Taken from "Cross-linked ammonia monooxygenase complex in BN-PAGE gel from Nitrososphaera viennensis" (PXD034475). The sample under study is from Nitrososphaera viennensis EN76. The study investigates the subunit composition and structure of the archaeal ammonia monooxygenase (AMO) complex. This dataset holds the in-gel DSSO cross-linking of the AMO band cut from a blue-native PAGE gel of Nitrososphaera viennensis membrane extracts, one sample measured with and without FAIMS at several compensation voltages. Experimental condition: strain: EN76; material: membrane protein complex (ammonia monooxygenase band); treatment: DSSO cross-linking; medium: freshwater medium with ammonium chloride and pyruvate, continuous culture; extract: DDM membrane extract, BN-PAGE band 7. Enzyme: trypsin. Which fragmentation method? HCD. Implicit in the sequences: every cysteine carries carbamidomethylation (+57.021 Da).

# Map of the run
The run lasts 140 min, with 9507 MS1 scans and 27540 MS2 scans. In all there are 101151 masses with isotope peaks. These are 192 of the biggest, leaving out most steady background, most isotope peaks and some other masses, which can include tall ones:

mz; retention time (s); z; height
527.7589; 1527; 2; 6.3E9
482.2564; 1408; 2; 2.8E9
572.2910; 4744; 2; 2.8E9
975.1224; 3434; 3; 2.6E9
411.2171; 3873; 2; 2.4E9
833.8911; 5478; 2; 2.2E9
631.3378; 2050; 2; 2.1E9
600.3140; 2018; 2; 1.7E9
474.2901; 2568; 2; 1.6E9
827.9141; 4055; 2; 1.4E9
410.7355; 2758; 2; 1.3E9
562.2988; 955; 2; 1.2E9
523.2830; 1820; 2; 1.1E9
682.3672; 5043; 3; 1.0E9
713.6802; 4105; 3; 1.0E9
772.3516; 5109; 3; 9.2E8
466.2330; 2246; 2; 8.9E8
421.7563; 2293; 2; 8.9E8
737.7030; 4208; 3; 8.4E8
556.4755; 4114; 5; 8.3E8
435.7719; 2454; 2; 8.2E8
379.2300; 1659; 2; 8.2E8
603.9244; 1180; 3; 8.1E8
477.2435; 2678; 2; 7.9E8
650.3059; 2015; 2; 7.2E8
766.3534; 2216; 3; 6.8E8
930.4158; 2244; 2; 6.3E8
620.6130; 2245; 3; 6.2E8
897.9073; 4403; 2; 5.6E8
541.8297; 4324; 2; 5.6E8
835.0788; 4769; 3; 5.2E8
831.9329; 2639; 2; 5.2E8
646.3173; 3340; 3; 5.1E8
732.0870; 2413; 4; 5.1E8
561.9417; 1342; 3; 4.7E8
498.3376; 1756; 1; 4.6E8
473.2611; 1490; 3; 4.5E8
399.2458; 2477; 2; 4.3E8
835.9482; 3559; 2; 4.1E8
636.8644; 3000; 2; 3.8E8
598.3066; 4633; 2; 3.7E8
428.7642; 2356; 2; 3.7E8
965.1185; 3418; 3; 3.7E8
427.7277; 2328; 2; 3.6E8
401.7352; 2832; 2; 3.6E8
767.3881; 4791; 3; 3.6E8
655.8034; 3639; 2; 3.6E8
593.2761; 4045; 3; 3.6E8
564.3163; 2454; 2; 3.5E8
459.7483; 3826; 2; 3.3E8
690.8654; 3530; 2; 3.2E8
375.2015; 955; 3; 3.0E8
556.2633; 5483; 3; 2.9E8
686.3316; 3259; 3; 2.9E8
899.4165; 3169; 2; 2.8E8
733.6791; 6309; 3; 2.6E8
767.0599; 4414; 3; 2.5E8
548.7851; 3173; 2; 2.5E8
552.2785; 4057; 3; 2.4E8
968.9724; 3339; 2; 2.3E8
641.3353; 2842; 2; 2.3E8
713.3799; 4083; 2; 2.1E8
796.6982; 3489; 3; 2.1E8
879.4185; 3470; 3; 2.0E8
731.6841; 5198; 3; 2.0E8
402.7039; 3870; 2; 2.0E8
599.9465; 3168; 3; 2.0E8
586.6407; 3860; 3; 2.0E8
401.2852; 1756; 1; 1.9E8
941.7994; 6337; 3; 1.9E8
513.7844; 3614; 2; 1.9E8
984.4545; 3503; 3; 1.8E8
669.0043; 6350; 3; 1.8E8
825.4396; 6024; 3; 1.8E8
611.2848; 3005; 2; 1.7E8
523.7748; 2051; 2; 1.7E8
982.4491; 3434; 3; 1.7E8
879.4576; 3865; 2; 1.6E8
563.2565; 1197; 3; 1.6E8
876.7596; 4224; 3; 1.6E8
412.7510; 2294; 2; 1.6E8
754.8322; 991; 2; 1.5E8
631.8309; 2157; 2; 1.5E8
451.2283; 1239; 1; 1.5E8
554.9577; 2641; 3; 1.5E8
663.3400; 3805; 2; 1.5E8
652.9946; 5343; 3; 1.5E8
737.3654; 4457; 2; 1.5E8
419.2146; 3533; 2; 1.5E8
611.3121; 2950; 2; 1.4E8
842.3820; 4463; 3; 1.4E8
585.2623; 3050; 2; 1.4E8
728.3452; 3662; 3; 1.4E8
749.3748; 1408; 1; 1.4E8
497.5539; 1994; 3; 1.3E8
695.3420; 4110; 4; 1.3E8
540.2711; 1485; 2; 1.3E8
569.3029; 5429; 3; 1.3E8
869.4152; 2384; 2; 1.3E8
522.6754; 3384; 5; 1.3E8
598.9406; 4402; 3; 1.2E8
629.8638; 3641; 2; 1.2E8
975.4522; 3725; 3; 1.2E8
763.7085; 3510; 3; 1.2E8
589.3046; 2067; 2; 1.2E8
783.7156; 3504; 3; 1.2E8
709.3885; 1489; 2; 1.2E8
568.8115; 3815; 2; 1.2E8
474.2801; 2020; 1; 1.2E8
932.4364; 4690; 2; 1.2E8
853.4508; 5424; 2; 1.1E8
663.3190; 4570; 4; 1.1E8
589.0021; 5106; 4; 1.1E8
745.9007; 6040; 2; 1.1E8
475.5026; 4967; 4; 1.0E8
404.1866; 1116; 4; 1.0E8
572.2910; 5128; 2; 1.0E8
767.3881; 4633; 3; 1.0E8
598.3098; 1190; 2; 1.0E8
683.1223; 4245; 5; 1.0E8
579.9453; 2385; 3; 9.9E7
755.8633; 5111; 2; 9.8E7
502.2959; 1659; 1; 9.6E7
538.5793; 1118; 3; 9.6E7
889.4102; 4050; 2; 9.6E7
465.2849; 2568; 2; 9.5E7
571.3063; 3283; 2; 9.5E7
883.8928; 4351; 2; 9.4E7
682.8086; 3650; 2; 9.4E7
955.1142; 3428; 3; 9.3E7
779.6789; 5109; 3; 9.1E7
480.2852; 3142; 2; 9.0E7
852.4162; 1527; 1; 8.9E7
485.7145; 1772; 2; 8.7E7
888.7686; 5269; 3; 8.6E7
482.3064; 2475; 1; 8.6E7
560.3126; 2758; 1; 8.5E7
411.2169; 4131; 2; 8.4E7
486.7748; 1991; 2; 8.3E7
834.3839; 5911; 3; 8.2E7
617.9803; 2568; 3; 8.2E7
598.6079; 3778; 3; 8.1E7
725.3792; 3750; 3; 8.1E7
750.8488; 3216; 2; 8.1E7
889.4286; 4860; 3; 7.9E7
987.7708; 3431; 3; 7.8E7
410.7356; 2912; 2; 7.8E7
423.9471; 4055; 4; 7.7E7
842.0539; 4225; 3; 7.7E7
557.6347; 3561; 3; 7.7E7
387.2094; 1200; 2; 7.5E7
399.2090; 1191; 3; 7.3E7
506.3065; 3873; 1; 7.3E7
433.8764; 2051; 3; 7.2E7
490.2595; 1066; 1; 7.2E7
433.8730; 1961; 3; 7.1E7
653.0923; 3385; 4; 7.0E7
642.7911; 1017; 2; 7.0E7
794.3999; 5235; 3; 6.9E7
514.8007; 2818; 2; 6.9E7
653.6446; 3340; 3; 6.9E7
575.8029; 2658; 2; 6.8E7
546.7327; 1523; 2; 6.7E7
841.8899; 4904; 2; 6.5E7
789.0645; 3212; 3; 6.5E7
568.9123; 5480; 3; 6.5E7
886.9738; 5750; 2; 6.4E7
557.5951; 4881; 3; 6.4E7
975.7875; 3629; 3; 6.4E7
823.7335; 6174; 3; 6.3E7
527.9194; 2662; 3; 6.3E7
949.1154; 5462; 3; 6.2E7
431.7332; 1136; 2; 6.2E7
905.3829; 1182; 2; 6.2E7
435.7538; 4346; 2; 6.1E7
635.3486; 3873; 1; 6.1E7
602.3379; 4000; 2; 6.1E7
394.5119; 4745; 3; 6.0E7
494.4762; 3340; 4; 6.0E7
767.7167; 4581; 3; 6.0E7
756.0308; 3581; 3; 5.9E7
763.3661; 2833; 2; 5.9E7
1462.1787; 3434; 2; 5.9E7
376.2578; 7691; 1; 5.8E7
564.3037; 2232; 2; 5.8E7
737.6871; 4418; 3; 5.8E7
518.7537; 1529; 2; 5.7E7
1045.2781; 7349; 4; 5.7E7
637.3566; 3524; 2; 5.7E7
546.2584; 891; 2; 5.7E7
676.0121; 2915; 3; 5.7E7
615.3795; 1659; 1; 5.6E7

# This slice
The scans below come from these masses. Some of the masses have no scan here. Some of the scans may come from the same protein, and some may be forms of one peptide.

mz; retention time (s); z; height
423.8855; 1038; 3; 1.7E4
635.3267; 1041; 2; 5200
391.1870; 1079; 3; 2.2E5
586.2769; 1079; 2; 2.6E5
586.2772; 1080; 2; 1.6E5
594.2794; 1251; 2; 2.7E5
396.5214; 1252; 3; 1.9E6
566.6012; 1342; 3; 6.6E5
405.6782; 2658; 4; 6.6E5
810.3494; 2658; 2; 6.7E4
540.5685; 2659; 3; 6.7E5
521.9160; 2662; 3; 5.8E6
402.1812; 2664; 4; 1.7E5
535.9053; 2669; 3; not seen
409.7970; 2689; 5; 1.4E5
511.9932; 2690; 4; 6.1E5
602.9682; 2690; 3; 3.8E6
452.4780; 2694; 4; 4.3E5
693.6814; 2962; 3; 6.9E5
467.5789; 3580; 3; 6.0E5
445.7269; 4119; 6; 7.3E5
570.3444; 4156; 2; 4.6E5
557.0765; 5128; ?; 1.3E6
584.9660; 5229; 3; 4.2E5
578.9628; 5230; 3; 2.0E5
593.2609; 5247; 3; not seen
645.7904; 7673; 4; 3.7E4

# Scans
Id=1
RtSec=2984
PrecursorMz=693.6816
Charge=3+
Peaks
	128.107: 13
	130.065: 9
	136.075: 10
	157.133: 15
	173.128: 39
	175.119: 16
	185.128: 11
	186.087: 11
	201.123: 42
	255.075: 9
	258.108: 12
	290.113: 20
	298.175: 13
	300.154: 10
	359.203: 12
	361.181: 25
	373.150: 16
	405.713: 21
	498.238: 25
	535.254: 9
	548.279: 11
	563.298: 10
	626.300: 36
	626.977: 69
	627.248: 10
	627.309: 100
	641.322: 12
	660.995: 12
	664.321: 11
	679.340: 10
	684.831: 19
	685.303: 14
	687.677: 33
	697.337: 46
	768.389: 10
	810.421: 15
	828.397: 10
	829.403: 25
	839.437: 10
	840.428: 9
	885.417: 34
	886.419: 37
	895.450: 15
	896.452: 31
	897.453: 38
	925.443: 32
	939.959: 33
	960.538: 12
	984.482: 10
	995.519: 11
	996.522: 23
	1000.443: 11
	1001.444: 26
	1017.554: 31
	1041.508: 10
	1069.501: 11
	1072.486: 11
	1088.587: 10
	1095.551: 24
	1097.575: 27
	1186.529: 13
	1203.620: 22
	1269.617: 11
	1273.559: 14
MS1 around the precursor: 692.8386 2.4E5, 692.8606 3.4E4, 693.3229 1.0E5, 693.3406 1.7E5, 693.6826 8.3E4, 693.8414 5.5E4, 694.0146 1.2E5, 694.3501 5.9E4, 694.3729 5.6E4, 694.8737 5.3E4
Leading candidate: no peptide assigned

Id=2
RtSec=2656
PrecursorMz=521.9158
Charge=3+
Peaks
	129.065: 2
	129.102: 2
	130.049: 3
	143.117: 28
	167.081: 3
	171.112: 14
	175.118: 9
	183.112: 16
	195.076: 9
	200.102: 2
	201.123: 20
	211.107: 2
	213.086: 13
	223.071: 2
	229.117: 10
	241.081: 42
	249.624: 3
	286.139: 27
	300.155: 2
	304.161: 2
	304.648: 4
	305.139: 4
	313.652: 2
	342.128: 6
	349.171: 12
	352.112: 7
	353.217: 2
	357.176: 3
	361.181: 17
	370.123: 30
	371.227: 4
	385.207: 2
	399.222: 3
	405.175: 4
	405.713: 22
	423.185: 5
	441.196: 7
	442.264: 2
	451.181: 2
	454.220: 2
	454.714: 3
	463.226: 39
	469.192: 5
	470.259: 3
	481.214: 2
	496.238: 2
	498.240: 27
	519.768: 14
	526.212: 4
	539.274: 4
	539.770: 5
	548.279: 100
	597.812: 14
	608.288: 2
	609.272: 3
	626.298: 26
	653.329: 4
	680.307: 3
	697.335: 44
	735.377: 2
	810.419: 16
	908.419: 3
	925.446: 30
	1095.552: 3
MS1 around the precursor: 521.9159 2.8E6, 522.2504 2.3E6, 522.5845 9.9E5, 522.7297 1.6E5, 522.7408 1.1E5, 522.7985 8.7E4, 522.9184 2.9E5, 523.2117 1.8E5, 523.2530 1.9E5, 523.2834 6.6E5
Leading candidate: EEE(-h2o)VGLDLAQHGER
Certainty: about even
Other candidates: EE(-h2o)EVGLDLAQHGER (less likely); E(-h2o)EEVGLDLAQHGER (less likely)
Too few site-determining ions to place the modification firmly.
Source protein: Ammonium transporter (amt1, A0A060HFT5)
Matched peaks (first sequence):
143.117: internal-GL-28
171.112: internal-GL
175.118: y1
183.112: internal-E(-h2o)V-28
200.102: internal-AQ
201.123: internal-LD-28
211.107: internal-E(-h2o)V
229.117: internal-LD
241.081: b2-18
249.624: y4^2+
286.139: internal-GLD
300.155: internal-DLA
304.161: y2
304.648: y5-18^2+
305.139: y5-17^2+
313.652: y5^2+
342.128: a3
349.171: y6^2+
352.112: b3-18
361.181: y3
370.123: b3
385.207: internal-VGLD
399.222: internal-GLDL
405.713: y7^2+
441.196: a4
451.181: b4-18
454.220: y8-18^2+
454.714: y8-17^2+
463.226: y8^2+
469.192: b4
481.214: y4-17
498.240: y4
519.768: y9^2+
526.212: b5
539.274: y10-18^2+
539.770: y10-17^2+
548.279: y10^2+
597.812: y11^2+
608.288: y5-18
609.272: y5-17
626.298: y5
653.329: y12^2+
680.307: y6-17
697.335: y6
810.419: y7
908.419: y8-17
925.446: y8
1095.552: y10

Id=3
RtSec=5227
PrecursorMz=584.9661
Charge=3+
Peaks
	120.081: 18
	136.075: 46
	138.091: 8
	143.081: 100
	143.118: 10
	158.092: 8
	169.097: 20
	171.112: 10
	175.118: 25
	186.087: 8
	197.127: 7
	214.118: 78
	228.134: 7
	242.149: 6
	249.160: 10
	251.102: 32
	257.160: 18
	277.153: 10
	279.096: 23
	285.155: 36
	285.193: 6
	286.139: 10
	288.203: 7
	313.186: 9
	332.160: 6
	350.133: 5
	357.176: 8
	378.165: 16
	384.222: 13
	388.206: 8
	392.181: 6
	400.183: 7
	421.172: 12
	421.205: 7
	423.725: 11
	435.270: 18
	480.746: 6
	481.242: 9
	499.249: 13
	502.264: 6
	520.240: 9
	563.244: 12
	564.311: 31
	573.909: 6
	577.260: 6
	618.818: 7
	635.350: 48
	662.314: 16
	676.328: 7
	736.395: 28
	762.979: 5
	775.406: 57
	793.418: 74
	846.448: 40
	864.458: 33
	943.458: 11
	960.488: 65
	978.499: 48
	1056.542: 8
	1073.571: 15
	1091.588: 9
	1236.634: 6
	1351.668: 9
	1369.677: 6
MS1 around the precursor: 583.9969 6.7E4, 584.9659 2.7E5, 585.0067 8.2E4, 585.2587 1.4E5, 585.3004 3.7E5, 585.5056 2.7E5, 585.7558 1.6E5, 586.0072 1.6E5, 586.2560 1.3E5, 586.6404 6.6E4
Leading candidate: AAAAVDYLNAGTAEFLR
Certainty: almost certain
Source protein: Acetyl-CoA/propionyl-CoA carboxylase, biotin carboxylation subunit (accC, A0A060HJZ9)
Matched peaks:
120.081: immonium F
136.075: immonium Y
143.081: b2
143.118: internal-AV-28
158.092: y1-17
171.112: internal-AV
175.118: y1
186.087: internal-NA
214.118: b3
228.134: internal-LN
242.149: internal-AAV
249.160: internal-YL-28
251.102: internal-DY-28
257.160: a4
277.153: internal-YL
279.096: internal-DY
285.155: b4
286.139: internal-AVD
288.203: y2
313.186: internal-AAAV
357.176: internal-AAVD
378.165: internal-VDY
384.222: b5
388.206: y7-18^2+
392.181: internal-DYL
423.725: y8-18^2+
435.270: y3
480.746: y9-18^2+
481.242: b6-18
499.249: b6
564.311: y4
618.818: y11-18^2+
635.350: y5
662.314: b7
676.328: y12-18^2+
736.395: y6
793.418: y7
846.448: y8-18
864.458: y8
943.458: b10-17
978.499: y9
1073.571: y10-18
1091.588: y10
1236.634: y11-18
1351.668: y12-18
1369.677: y12

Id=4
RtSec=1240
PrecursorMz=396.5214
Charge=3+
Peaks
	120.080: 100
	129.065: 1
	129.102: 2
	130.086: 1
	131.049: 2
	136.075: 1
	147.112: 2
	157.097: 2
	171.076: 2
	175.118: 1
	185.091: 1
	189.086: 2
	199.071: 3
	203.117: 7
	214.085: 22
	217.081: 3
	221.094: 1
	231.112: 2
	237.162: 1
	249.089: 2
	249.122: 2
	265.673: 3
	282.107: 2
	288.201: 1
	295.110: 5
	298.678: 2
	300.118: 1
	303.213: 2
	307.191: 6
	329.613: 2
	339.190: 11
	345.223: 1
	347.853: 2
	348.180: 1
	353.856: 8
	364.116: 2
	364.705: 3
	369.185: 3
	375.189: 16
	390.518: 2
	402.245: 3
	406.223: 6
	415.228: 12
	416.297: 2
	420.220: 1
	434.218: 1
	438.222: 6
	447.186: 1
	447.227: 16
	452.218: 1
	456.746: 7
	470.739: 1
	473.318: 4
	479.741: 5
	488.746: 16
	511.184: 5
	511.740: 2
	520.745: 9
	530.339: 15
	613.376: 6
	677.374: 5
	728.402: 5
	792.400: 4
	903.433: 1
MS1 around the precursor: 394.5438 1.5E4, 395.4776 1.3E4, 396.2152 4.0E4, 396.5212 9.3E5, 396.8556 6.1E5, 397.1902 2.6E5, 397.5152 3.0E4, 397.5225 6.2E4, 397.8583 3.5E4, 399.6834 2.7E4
Leading candidate: FM(ox)TDM(ox)GGLRK
Certainty: almost certain
Source protein: NADH-quinone oxidoreductase subunit L (nuoL, A0A060HJE3)
Matched peaks:
120.080: immonium F
129.102: y1-18
130.086: y1-17
147.112: y1
189.086: internal-TD-28
199.071: internal-TD-18
217.081: internal-TD
221.094: internal-M(ox)T-28
231.112: b2-64
237.162: y4^2+
249.089: internal-M(ox)T
265.673: y5^2+
295.110: b2
303.213: y2
307.191: y6-64^2+
339.190: y6^2+
364.116: internal-M(ox)TD
375.189: precursor-64^3+
390.518: precursor-18^3+
415.228: y8-64^2+
416.297: y3
438.222: y8-18^2+
447.186: b4-64
447.227: y8^2+
473.318: y4
488.746: y9-64^2+
511.184: b4
511.740: y9-18^2+
520.745: y9^2+
530.339: y5
613.376: y6-64
677.374: y6
728.402: y7-64
792.400: y7

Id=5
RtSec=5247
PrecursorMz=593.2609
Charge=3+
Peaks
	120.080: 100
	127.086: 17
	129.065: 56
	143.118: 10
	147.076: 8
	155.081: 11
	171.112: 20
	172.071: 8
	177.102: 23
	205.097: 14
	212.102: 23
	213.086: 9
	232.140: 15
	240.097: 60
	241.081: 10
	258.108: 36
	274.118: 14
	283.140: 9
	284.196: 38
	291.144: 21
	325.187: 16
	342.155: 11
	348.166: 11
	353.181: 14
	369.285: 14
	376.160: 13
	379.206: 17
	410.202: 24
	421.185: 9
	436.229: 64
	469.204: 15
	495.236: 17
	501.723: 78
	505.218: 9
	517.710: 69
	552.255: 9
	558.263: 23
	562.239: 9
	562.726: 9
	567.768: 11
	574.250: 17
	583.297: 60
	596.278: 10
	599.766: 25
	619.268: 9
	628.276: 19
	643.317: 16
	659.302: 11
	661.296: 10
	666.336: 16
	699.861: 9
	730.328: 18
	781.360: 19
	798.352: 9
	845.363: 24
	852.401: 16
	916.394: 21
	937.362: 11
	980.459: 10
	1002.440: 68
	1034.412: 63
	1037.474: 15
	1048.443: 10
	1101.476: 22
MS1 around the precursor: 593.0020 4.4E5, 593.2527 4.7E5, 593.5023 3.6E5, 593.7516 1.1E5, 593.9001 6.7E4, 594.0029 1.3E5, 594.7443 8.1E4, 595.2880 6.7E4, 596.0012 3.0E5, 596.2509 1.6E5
Leading candidate: GGGFGFGPGGAADM(ox)FGFGR
Certainty: almost certain
Source protein: Chaperone protein DnaJ (dnaJ-2, A0A060HJC0)
Matched peaks:
120.080: immonium F
172.071: b3
212.102: internal-GPG
232.140: y2
258.108: internal-AAD
283.140: internal-PGGA
348.166: a5
376.160: b5
379.206: y3
436.229: y4
469.204: internal-PGGAAD
505.218: b6-18
562.239: b7-18
567.768: y12-64^2+
574.250: y18^3+
583.297: y5
596.278: y13-64^2+
599.766: y12^2+
619.268: y13-18^2+
628.276: y13^2+
666.336: y6-64
730.328: y6
781.360: y7-64
845.363: y7
852.401: y8-64
916.394: y8
980.459: y10-64
1037.474: y11-64
1048.443: b13
1101.476: y11

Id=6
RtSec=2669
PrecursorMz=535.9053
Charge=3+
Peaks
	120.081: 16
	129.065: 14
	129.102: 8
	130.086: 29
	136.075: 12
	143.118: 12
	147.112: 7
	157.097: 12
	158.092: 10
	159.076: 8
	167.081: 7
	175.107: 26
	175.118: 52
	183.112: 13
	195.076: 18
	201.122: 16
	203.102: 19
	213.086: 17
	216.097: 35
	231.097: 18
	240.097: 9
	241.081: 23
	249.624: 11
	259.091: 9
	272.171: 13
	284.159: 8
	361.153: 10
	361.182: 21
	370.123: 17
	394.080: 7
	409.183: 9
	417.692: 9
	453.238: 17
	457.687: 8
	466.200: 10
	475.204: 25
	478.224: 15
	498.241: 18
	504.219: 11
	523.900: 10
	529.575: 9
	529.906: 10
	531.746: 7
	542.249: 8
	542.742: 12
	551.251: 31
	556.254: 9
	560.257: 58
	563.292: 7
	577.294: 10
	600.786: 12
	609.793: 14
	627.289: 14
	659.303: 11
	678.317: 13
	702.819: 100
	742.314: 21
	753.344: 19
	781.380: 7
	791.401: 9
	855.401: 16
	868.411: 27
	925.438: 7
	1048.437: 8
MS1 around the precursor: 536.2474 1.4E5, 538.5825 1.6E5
Leading candidate: no peptide assigned

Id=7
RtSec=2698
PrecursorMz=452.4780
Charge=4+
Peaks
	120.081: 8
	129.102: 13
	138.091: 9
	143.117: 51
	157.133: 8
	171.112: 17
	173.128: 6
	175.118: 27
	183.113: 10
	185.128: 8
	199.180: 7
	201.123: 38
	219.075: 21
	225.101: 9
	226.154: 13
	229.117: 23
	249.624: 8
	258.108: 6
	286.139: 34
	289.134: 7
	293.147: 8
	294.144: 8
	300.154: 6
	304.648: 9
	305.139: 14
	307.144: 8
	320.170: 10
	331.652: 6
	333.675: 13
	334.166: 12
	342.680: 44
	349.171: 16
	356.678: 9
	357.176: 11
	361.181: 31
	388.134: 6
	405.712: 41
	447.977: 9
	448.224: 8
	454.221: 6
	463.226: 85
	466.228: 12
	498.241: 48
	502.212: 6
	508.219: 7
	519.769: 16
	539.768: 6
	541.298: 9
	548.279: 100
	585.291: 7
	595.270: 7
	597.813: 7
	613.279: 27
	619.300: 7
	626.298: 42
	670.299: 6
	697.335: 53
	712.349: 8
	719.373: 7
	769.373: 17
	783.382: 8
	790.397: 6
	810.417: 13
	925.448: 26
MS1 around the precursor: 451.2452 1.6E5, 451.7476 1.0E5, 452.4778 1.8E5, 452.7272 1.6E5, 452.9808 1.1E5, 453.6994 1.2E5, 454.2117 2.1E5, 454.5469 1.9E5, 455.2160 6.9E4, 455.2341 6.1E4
Leading candidate: PKEEEVGLDLAQHGER
Certainty: almost certain
Source protein: Ammonium transporter (amt1, A0A060HFT5)
Matched peaks:
143.117: internal-GL-28
157.133: internal-LA-28
171.112: internal-GL
175.118: y1
185.128: internal-LA
201.123: internal-EV-28
226.154: b2
229.117: internal-EV
249.624: y4^2+
286.139: internal-EVG
300.154: internal-DLA
304.648: y5-18^2+
305.139: y5-17^2+
307.144: b5^2+
349.171: y6^2+
356.678: b6^2+
361.181: y3
388.134: internal-EEE
405.712: y7^2+
447.977: precursor-18^4+
448.224: precursor-17^4+
454.221: y8-18^2+
463.226: y8^2+
466.228: b4-18
498.241: y4
519.769: y9^2+
539.768: y10-17^2+
548.279: y10^2+
595.270: b5-18
597.813: y11^2+
613.279: b5
626.298: y5
697.335: y6
712.349: b6
769.373: b7
810.417: y7
925.448: y8

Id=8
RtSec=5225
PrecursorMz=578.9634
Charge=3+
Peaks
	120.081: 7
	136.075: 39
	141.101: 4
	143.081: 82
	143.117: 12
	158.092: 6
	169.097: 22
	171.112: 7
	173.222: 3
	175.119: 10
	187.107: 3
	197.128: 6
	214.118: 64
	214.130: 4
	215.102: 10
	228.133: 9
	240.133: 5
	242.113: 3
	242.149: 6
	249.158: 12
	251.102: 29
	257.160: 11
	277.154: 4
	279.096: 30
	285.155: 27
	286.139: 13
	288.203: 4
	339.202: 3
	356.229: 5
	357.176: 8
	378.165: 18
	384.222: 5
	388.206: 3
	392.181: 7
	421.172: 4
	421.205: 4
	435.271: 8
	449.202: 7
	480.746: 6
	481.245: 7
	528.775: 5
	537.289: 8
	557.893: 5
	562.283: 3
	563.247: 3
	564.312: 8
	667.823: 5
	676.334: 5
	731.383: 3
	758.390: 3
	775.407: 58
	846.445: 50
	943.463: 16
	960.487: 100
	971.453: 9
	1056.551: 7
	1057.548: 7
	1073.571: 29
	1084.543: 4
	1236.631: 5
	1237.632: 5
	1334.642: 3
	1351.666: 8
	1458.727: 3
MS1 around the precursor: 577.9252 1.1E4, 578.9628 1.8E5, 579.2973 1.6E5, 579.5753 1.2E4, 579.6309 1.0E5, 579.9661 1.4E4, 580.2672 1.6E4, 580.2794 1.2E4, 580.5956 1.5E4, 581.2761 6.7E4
Against scan 3, the neutral mass is about 18.01 Da lighter. Shared peaks include that scan's b2, b3, b4, b5, y1, y2, y3 and y4. Shifted by that mass: scan 3's y8 to 846.445, y10 to 1073.571, y12 to 1351.666.
Leading candidate: AAAAVDYLNAGT(-h2o)AEFLR
Certainty: highly likely
Source protein: Acetyl-CoA/propionyl-CoA carboxylase, biotin carboxylation subunit (accC, A0A060HJZ9)
Matched peaks:
120.081: immonium F
136.075: immonium Y
143.081: b2
143.117: internal-AV-28
158.092: y1-17
171.112: internal-AV
175.119: y1
187.107: internal-VD-28
214.118: b3
215.102: internal-VD
228.133: internal-LN
242.149: internal-AAV
249.158: internal-YL-28
251.102: internal-DY-28
257.160: a4
277.154: internal-YL
279.096: internal-DY
285.155: b4
286.139: internal-AVD
288.203: y2
356.229: a5
357.176: internal-AAVD
378.165: internal-VDY
384.222: b5
388.206: y7^2+
392.181: internal-DYL
435.271: y3
449.202: internal-AVDY
480.746: y9^2+
481.245: b6-18
528.775: y10-17^2+
537.289: y10^2+
564.312: y4
667.823: y12-17^2+
676.334: y12^2+
846.445: y8
1056.551: y10-17
1057.548: y10-17 isotope
1073.571: y10
1236.631: y11
1237.632: y11 isotope
1334.642: y12-17
1351.666: y12

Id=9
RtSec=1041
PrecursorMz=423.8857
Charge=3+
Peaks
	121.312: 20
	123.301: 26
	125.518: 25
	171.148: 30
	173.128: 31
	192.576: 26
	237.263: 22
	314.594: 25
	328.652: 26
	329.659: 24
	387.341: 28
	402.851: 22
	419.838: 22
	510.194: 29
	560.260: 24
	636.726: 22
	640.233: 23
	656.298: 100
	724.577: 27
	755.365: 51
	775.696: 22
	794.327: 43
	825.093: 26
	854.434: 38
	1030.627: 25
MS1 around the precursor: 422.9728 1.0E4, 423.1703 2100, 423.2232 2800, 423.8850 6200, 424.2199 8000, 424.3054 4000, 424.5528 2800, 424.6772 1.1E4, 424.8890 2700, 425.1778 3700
Leading candidate: NTTVVVGGEEHK
Certainty: highly likely
Source protein: Putative glycogen debranching enzyme (NVIE_006100, A0A060HGW7)
Matched peaks:
328.652: y6^2+
656.298: y6
755.365: y7
854.434: y8

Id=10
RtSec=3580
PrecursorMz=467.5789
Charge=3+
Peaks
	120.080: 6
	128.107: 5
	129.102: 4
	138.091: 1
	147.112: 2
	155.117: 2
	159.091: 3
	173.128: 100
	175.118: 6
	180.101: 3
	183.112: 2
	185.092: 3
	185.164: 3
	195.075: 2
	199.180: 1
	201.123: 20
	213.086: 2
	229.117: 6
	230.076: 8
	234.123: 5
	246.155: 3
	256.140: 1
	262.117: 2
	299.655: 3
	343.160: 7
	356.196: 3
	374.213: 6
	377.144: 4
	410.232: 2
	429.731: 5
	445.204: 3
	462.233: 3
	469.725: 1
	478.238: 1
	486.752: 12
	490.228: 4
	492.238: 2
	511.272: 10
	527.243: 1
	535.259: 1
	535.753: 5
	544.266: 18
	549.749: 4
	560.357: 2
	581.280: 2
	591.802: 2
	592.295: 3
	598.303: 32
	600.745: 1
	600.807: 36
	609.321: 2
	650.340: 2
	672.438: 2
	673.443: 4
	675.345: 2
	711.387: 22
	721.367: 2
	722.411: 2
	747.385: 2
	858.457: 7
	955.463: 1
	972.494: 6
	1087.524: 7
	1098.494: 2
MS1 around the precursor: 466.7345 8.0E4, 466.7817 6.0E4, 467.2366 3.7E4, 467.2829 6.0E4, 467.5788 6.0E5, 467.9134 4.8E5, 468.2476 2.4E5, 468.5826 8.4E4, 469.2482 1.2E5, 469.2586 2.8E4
Leading candidate: TVIDNFLSHQAR
Certainty: almost certain
Source protein: Putative glycogen debranching enzyme (NVIE_006100, A0A060HGW7)
Matched peaks:
120.080: immonium F
173.128: a2
175.118: y1
183.112: b2-18
201.123: b2
229.117: internal-ID
230.076: internal-DN
234.123: internal-NF-28
246.155: y2
256.140: y4^2+
262.117: internal-NF
299.655: y5^2+
343.160: internal-IDN
356.196: y6^2+
374.213: y3
377.144: internal-DNF
429.731: y7^2+
462.233: internal-NFLS
478.238: y8-17^2+
486.752: y8^2+
490.228: internal-IDNF
511.272: y4
535.259: y9-18^2+
535.753: y9-17^2+
544.266: y9^2+
581.280: y5-17
591.802: y10-18^2+
592.295: y10-17^2+
598.303: y5
600.807: y10^2+
650.340: y11^2+
711.387: y6
858.457: y7
955.463: y8-17
972.494: y8
1087.524: y9

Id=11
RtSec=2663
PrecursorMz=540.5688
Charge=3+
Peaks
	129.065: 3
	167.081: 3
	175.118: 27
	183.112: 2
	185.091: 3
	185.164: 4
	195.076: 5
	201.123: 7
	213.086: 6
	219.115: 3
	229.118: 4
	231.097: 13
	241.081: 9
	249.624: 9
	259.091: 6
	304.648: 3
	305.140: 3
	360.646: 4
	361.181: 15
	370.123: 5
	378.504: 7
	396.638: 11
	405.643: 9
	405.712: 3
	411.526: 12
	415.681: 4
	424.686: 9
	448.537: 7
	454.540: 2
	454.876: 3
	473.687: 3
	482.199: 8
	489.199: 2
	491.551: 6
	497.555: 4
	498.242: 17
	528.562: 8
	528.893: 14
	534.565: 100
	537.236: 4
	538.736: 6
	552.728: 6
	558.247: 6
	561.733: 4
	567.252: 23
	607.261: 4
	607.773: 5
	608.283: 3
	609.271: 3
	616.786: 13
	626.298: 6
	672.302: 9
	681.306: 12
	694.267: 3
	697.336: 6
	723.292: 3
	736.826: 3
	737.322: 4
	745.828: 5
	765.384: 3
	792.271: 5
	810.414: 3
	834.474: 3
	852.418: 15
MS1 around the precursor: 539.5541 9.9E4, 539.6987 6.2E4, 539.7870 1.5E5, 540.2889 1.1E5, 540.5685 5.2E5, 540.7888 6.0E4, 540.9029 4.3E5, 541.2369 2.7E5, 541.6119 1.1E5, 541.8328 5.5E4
Against scan 7, this peptide measures about 187.20 Da lighter. Shared peaks include that scan's y1, y3, y4, y4^2+, y5, y6, y7 and y7^2+.
Leading candidate: EEEVGLDLAQHGER with a calcium ion in place of two protons (+37.947 Da) (unlocalised)
Certainty: highly likely
Source protein: Ammonium transporter (amt1, A0A060HFT5)
Matched peaks:
175.118: y1
201.123: internal-EV-28
229.118: internal-EV
231.097: a2
241.081: b2-18
249.624: y4^2+
259.091: b2
304.648: y5-18^2+
305.140: y5-17^2+
361.181: y3
370.123: b3-18
405.712: y7^2+
411.526: y11^3+
454.540: y12^3+
454.876: y12^3+ isotope
473.687: y8-17^2+
482.199: y8^2+
497.555: y13^3+
498.242: y4
534.565: precursor-18^3+
538.736: y9^2+
558.247: y10-18^2+
567.252: y10^2+
608.283: y5-18
609.271: y5-17
616.786: y11^2+
626.298: y5
672.302: y12-18^2+
681.306: y12^2+
697.336: y6
723.292: b13^2+
736.826: y13-18^2+
737.322: y13-17^2+
745.828: y13^2+
792.271: b7-18
810.414: y7

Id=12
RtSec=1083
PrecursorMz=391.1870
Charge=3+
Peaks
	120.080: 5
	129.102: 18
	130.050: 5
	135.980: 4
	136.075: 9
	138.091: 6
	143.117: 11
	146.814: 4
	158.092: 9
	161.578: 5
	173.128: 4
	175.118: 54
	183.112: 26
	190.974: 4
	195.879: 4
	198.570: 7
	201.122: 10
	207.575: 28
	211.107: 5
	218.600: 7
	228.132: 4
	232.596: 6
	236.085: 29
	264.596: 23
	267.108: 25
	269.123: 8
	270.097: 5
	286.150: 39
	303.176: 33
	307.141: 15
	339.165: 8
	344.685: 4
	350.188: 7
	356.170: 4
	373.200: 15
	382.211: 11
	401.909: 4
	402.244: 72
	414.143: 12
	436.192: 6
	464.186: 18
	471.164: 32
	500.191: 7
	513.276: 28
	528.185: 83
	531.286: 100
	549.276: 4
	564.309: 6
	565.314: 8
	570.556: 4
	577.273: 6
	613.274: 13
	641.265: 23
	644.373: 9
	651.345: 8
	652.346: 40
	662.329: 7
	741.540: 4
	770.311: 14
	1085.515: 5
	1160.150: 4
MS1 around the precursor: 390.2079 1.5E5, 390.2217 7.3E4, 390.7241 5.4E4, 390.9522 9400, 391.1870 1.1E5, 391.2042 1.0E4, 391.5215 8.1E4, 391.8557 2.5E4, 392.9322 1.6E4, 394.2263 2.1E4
Leading candidate: HEM(ox)GGIEVQR
Certainty: almost certain
Source protein: Putative glycogen debranching enzyme (NVIE_006100, A0A060HGW7)
Matched peaks:
158.092: y1-17
175.118: y1
198.570: b3-18^2+
207.575: b3^2+
228.132: internal-VQ
236.085: b4^2+
264.596: b5^2+
267.108: b2
286.150: y2-17
303.176: y2
402.244: y3
414.143: b3
464.186: b5-64
471.164: b4
500.191: a5
513.276: y4-18
528.185: b5
531.286: y4
577.273: b6-64
613.274: a6
641.265: b6
644.373: y5
770.311: b7

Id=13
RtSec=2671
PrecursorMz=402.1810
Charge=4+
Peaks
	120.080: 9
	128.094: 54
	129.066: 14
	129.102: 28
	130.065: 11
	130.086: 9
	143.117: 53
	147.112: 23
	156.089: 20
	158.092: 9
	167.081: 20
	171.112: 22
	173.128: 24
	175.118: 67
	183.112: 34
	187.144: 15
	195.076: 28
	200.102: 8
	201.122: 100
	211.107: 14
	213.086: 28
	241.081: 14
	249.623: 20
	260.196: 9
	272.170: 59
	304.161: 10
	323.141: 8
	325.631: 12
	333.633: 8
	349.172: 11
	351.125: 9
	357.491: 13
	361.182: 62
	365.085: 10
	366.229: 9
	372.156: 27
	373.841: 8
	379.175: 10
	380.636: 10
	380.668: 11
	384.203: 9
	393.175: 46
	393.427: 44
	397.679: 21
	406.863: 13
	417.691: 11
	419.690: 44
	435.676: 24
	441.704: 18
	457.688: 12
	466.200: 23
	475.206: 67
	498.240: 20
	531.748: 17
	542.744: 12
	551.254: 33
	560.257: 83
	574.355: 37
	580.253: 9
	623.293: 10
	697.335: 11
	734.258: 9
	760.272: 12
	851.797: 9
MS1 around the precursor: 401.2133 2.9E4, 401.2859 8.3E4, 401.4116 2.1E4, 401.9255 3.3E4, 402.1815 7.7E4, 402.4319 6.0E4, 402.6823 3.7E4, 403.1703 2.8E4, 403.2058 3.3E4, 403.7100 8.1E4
Compared with scan 11, the neutral mass is about 13.99 Da lighter. The peaks in common include that scan's y1, y3, y4, y4^2+ and y6. Moved by the same mass, divided by the ion's charge: scan 11's y8^2+ to 475.206, y9^2+ to 531.748, y10^2+ to 560.257, y11^3+ to 406.863.
Leading candidate: EEEVGLDLAQHGER with an aluminium ion in place of three protons (+23.958 Da); the site is not settled
Certainty: highly likely
Source protein: Ammonium transporter (amt1, A0A060HFT5)
Matched peaks:
158.092: y1-17
175.118: y1
241.081: b2-18
249.623: y4^2+
304.161: y2
349.172: y6^2+
361.182: y3
373.841: y10^3+
397.679: precursor-18^4+
406.863: y11^3+
466.200: y8-18^2+
475.206: y8^2+
498.240: y4
531.748: y9^2+
551.254: y10-18^2+
560.257: y10^2+
697.335: y6

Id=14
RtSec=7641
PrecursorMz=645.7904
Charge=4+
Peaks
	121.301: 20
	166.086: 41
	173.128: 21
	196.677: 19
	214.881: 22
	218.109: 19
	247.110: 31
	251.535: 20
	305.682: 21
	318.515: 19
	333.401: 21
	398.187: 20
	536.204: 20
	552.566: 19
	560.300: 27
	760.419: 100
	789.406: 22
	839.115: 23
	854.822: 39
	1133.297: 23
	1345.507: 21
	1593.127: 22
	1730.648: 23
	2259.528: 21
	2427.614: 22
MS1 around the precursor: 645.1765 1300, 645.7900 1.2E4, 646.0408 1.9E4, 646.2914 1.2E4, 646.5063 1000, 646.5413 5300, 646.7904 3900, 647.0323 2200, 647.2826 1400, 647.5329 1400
Leading candidate: none found

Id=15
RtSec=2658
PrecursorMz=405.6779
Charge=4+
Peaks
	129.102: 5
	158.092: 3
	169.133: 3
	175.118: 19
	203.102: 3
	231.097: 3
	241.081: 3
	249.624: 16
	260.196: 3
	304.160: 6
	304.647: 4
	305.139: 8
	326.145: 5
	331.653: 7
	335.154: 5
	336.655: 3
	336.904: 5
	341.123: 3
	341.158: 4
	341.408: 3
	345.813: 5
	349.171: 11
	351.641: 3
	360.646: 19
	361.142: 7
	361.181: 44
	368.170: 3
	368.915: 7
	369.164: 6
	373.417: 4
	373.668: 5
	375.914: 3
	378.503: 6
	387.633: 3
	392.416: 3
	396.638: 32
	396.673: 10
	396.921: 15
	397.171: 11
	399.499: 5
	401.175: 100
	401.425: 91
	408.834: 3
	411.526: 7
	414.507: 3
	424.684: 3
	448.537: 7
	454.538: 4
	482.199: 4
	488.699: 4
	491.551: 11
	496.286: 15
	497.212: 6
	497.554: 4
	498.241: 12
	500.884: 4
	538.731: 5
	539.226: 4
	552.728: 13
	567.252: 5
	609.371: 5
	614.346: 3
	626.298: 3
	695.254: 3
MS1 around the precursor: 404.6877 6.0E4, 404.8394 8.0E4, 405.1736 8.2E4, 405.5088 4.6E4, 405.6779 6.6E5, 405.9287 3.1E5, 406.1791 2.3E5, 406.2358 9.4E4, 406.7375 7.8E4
The same neutral mass as scan 11, in a different charge state and at about the same time. The peaks in common include scan 11's y4, y4^2+, y5, y8^2+, y10^2+, y11^3+, y12^3+ and y13^3+.
Leading candidate: EEEVGLDLAQHGER, carrying a calcium ion in place of two protons (+37.947 Da) at an undetermined site
Certainty: highly likely
Source protein: Ammonium transporter (amt1, A0A060HFT5)
Matched peaks:
158.092: y1-17
175.118: y1
231.097: a2
241.081: b2-18
249.624: y4^2+
304.160: y2
304.647: y5-18^2+
305.139: y5-17^2+
341.158: y12^4+
341.408: y12^4+ isotope
349.171: y6^2+
361.181: y3
373.417: y13^4+
373.668: y13^4+ isotope
378.503: y10^3+
401.175: precursor-18^4+
401.425: precursor-17^4+
411.526: y11^3+
454.538: y12^3+
482.199: y8^2+
497.554: y13^3+
498.241: y4
567.252: y10^2+
626.298: y5

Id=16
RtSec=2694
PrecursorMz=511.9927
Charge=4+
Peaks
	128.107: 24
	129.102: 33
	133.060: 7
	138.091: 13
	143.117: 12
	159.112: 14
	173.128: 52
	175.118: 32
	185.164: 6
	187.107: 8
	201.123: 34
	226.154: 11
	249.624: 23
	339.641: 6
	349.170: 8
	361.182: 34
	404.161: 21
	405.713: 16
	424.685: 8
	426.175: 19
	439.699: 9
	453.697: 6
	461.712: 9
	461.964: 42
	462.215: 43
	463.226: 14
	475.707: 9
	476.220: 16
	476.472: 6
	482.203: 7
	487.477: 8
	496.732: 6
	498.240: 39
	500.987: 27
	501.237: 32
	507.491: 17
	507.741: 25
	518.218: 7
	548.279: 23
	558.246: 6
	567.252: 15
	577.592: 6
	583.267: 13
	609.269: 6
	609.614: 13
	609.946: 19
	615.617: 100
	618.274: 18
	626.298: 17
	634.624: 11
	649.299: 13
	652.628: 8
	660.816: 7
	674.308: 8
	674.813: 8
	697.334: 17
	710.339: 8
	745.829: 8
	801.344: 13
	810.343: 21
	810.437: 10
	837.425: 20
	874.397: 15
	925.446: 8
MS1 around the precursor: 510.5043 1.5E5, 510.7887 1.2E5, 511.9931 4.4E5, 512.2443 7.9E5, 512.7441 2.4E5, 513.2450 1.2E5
Relative to scan 11, the neutral mass is about 425.26 Da heavier. The peaks in common include that scan's y1, y3, y4, y4^2+, y5, y6, y7^2+ and y13^2+.
Leading candidate: VTPKEEEVGLDLAQHGER with a calcium ion in place of two protons (+37.947 Da); the site is not settled
Certainty: highly likely
Source protein: Ammonium transporter (amt1, A0A060HFT5)
Matched peaks:
173.128: a2
175.118: y1
201.123: b2
226.154: internal-PK
249.624: y4^2+
349.170: y6^2+
361.182: y3
405.713: y7^2+
426.175: b7^2+
461.964: y16^4+
462.215: y16^4+ isotope
463.226: y8^2+
475.707: b8^2+
498.240: y4
507.491: precursor-18^4+
507.741: precursor-17^4+
548.279: y10^2+
583.267: y15^3+
609.269: y5-17
615.617: y16^3+
618.274: b11^2+
626.298: y5
649.299: y17^3+
674.813: b12^2+
697.334: y6
710.339: b13^2+
745.829: y13^2+
801.344: y14-18^2+
810.343: y14^2+
874.397: y15^2+
925.446: y8

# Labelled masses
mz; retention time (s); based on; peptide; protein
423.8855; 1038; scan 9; NTTVVVGGEEHK; Putative glycogen debranching enzyme (A0A060HGW7)
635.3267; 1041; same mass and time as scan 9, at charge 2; NTTVVVGGEEHK; Putative glycogen debranching enzyme (A0A060HGW7)
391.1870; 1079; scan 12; HEM(ox)GGIEVQR; Putative glycogen debranching enzyme (A0A060HGW7)
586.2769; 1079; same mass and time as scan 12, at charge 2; HEM(ox)GGIEVQR; Putative glycogen debranching enzyme (A0A060HGW7)
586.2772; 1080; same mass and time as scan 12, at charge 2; HEM(ox)GGIEVQR; Putative glycogen debranching enzyme (A0A060HGW7)
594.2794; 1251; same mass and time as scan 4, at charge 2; FM(ox)TDM(ox)GGLRK; nuoL
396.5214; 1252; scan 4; FM(ox)TDM(ox)GGLRK; nuoL
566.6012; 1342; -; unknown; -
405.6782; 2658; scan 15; EEEVGLDLAQHGER with a calcium ion in place of two protons (+37.947 Da); the site is not settled; amt1
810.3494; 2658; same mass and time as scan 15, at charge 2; EEEVGLDLAQHGER + a calcium ion in place of two protons (+37.947 Da) (site open); amt1
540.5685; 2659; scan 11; EEEVGLDLAQHGER, carrying a calcium ion in place of two protons (+37.947 Da) at an undetermined site; amt1
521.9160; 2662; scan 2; EEE(-h2o)VGLDLAQHGER (site uncertain); amt1
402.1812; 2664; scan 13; EEEVGLDLAQHGER and an aluminium ion in place of three protons (+23.958 Da), position not fixed by the fragments; amt1
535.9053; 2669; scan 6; unknown; -
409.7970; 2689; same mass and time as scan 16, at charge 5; VTPKEEEVGLDLAQHGER + a calcium ion in place of two protons (+37.947 Da) (site open); amt1
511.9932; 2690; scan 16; VTPKEEEVGLDLAQHGER + a calcium ion in place of two protons (+37.947 Da) (site open); amt1
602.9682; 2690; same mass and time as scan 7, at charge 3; PKEEEVGLDLAQHGER; amt1
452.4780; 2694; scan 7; PKEEEVGLDLAQHGER; amt1
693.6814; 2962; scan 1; unknown; -
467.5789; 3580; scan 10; TVIDNFLSHQAR; Putative glycogen debranching enzyme (A0A060HGW7)
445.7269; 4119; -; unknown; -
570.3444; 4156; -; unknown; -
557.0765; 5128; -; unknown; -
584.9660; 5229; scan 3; AAAAVDYLNAGTAEFLR; accC
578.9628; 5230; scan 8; AAAAVDYLNAGT(-h2o)AEFLR; accC
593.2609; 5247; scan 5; GGGFGFGPGGAADM(ox)FGFGR; dnaJ-2
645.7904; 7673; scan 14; unknown; -

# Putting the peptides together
- Scans 2, 7, 11, 13, 15 and 16: 3 peptides of Ammonium transporter (amt1, A0A060HFT5). These scans cover residues 480-497 of its 502 residues.
- Scans 9, 10 and 12: 3 peptides of Putative glycogen debranching enzyme (NVIE_006100, A0A060HGW7). These scans cover residues 21-32, 241-250 and 488-499 of its 873 residues.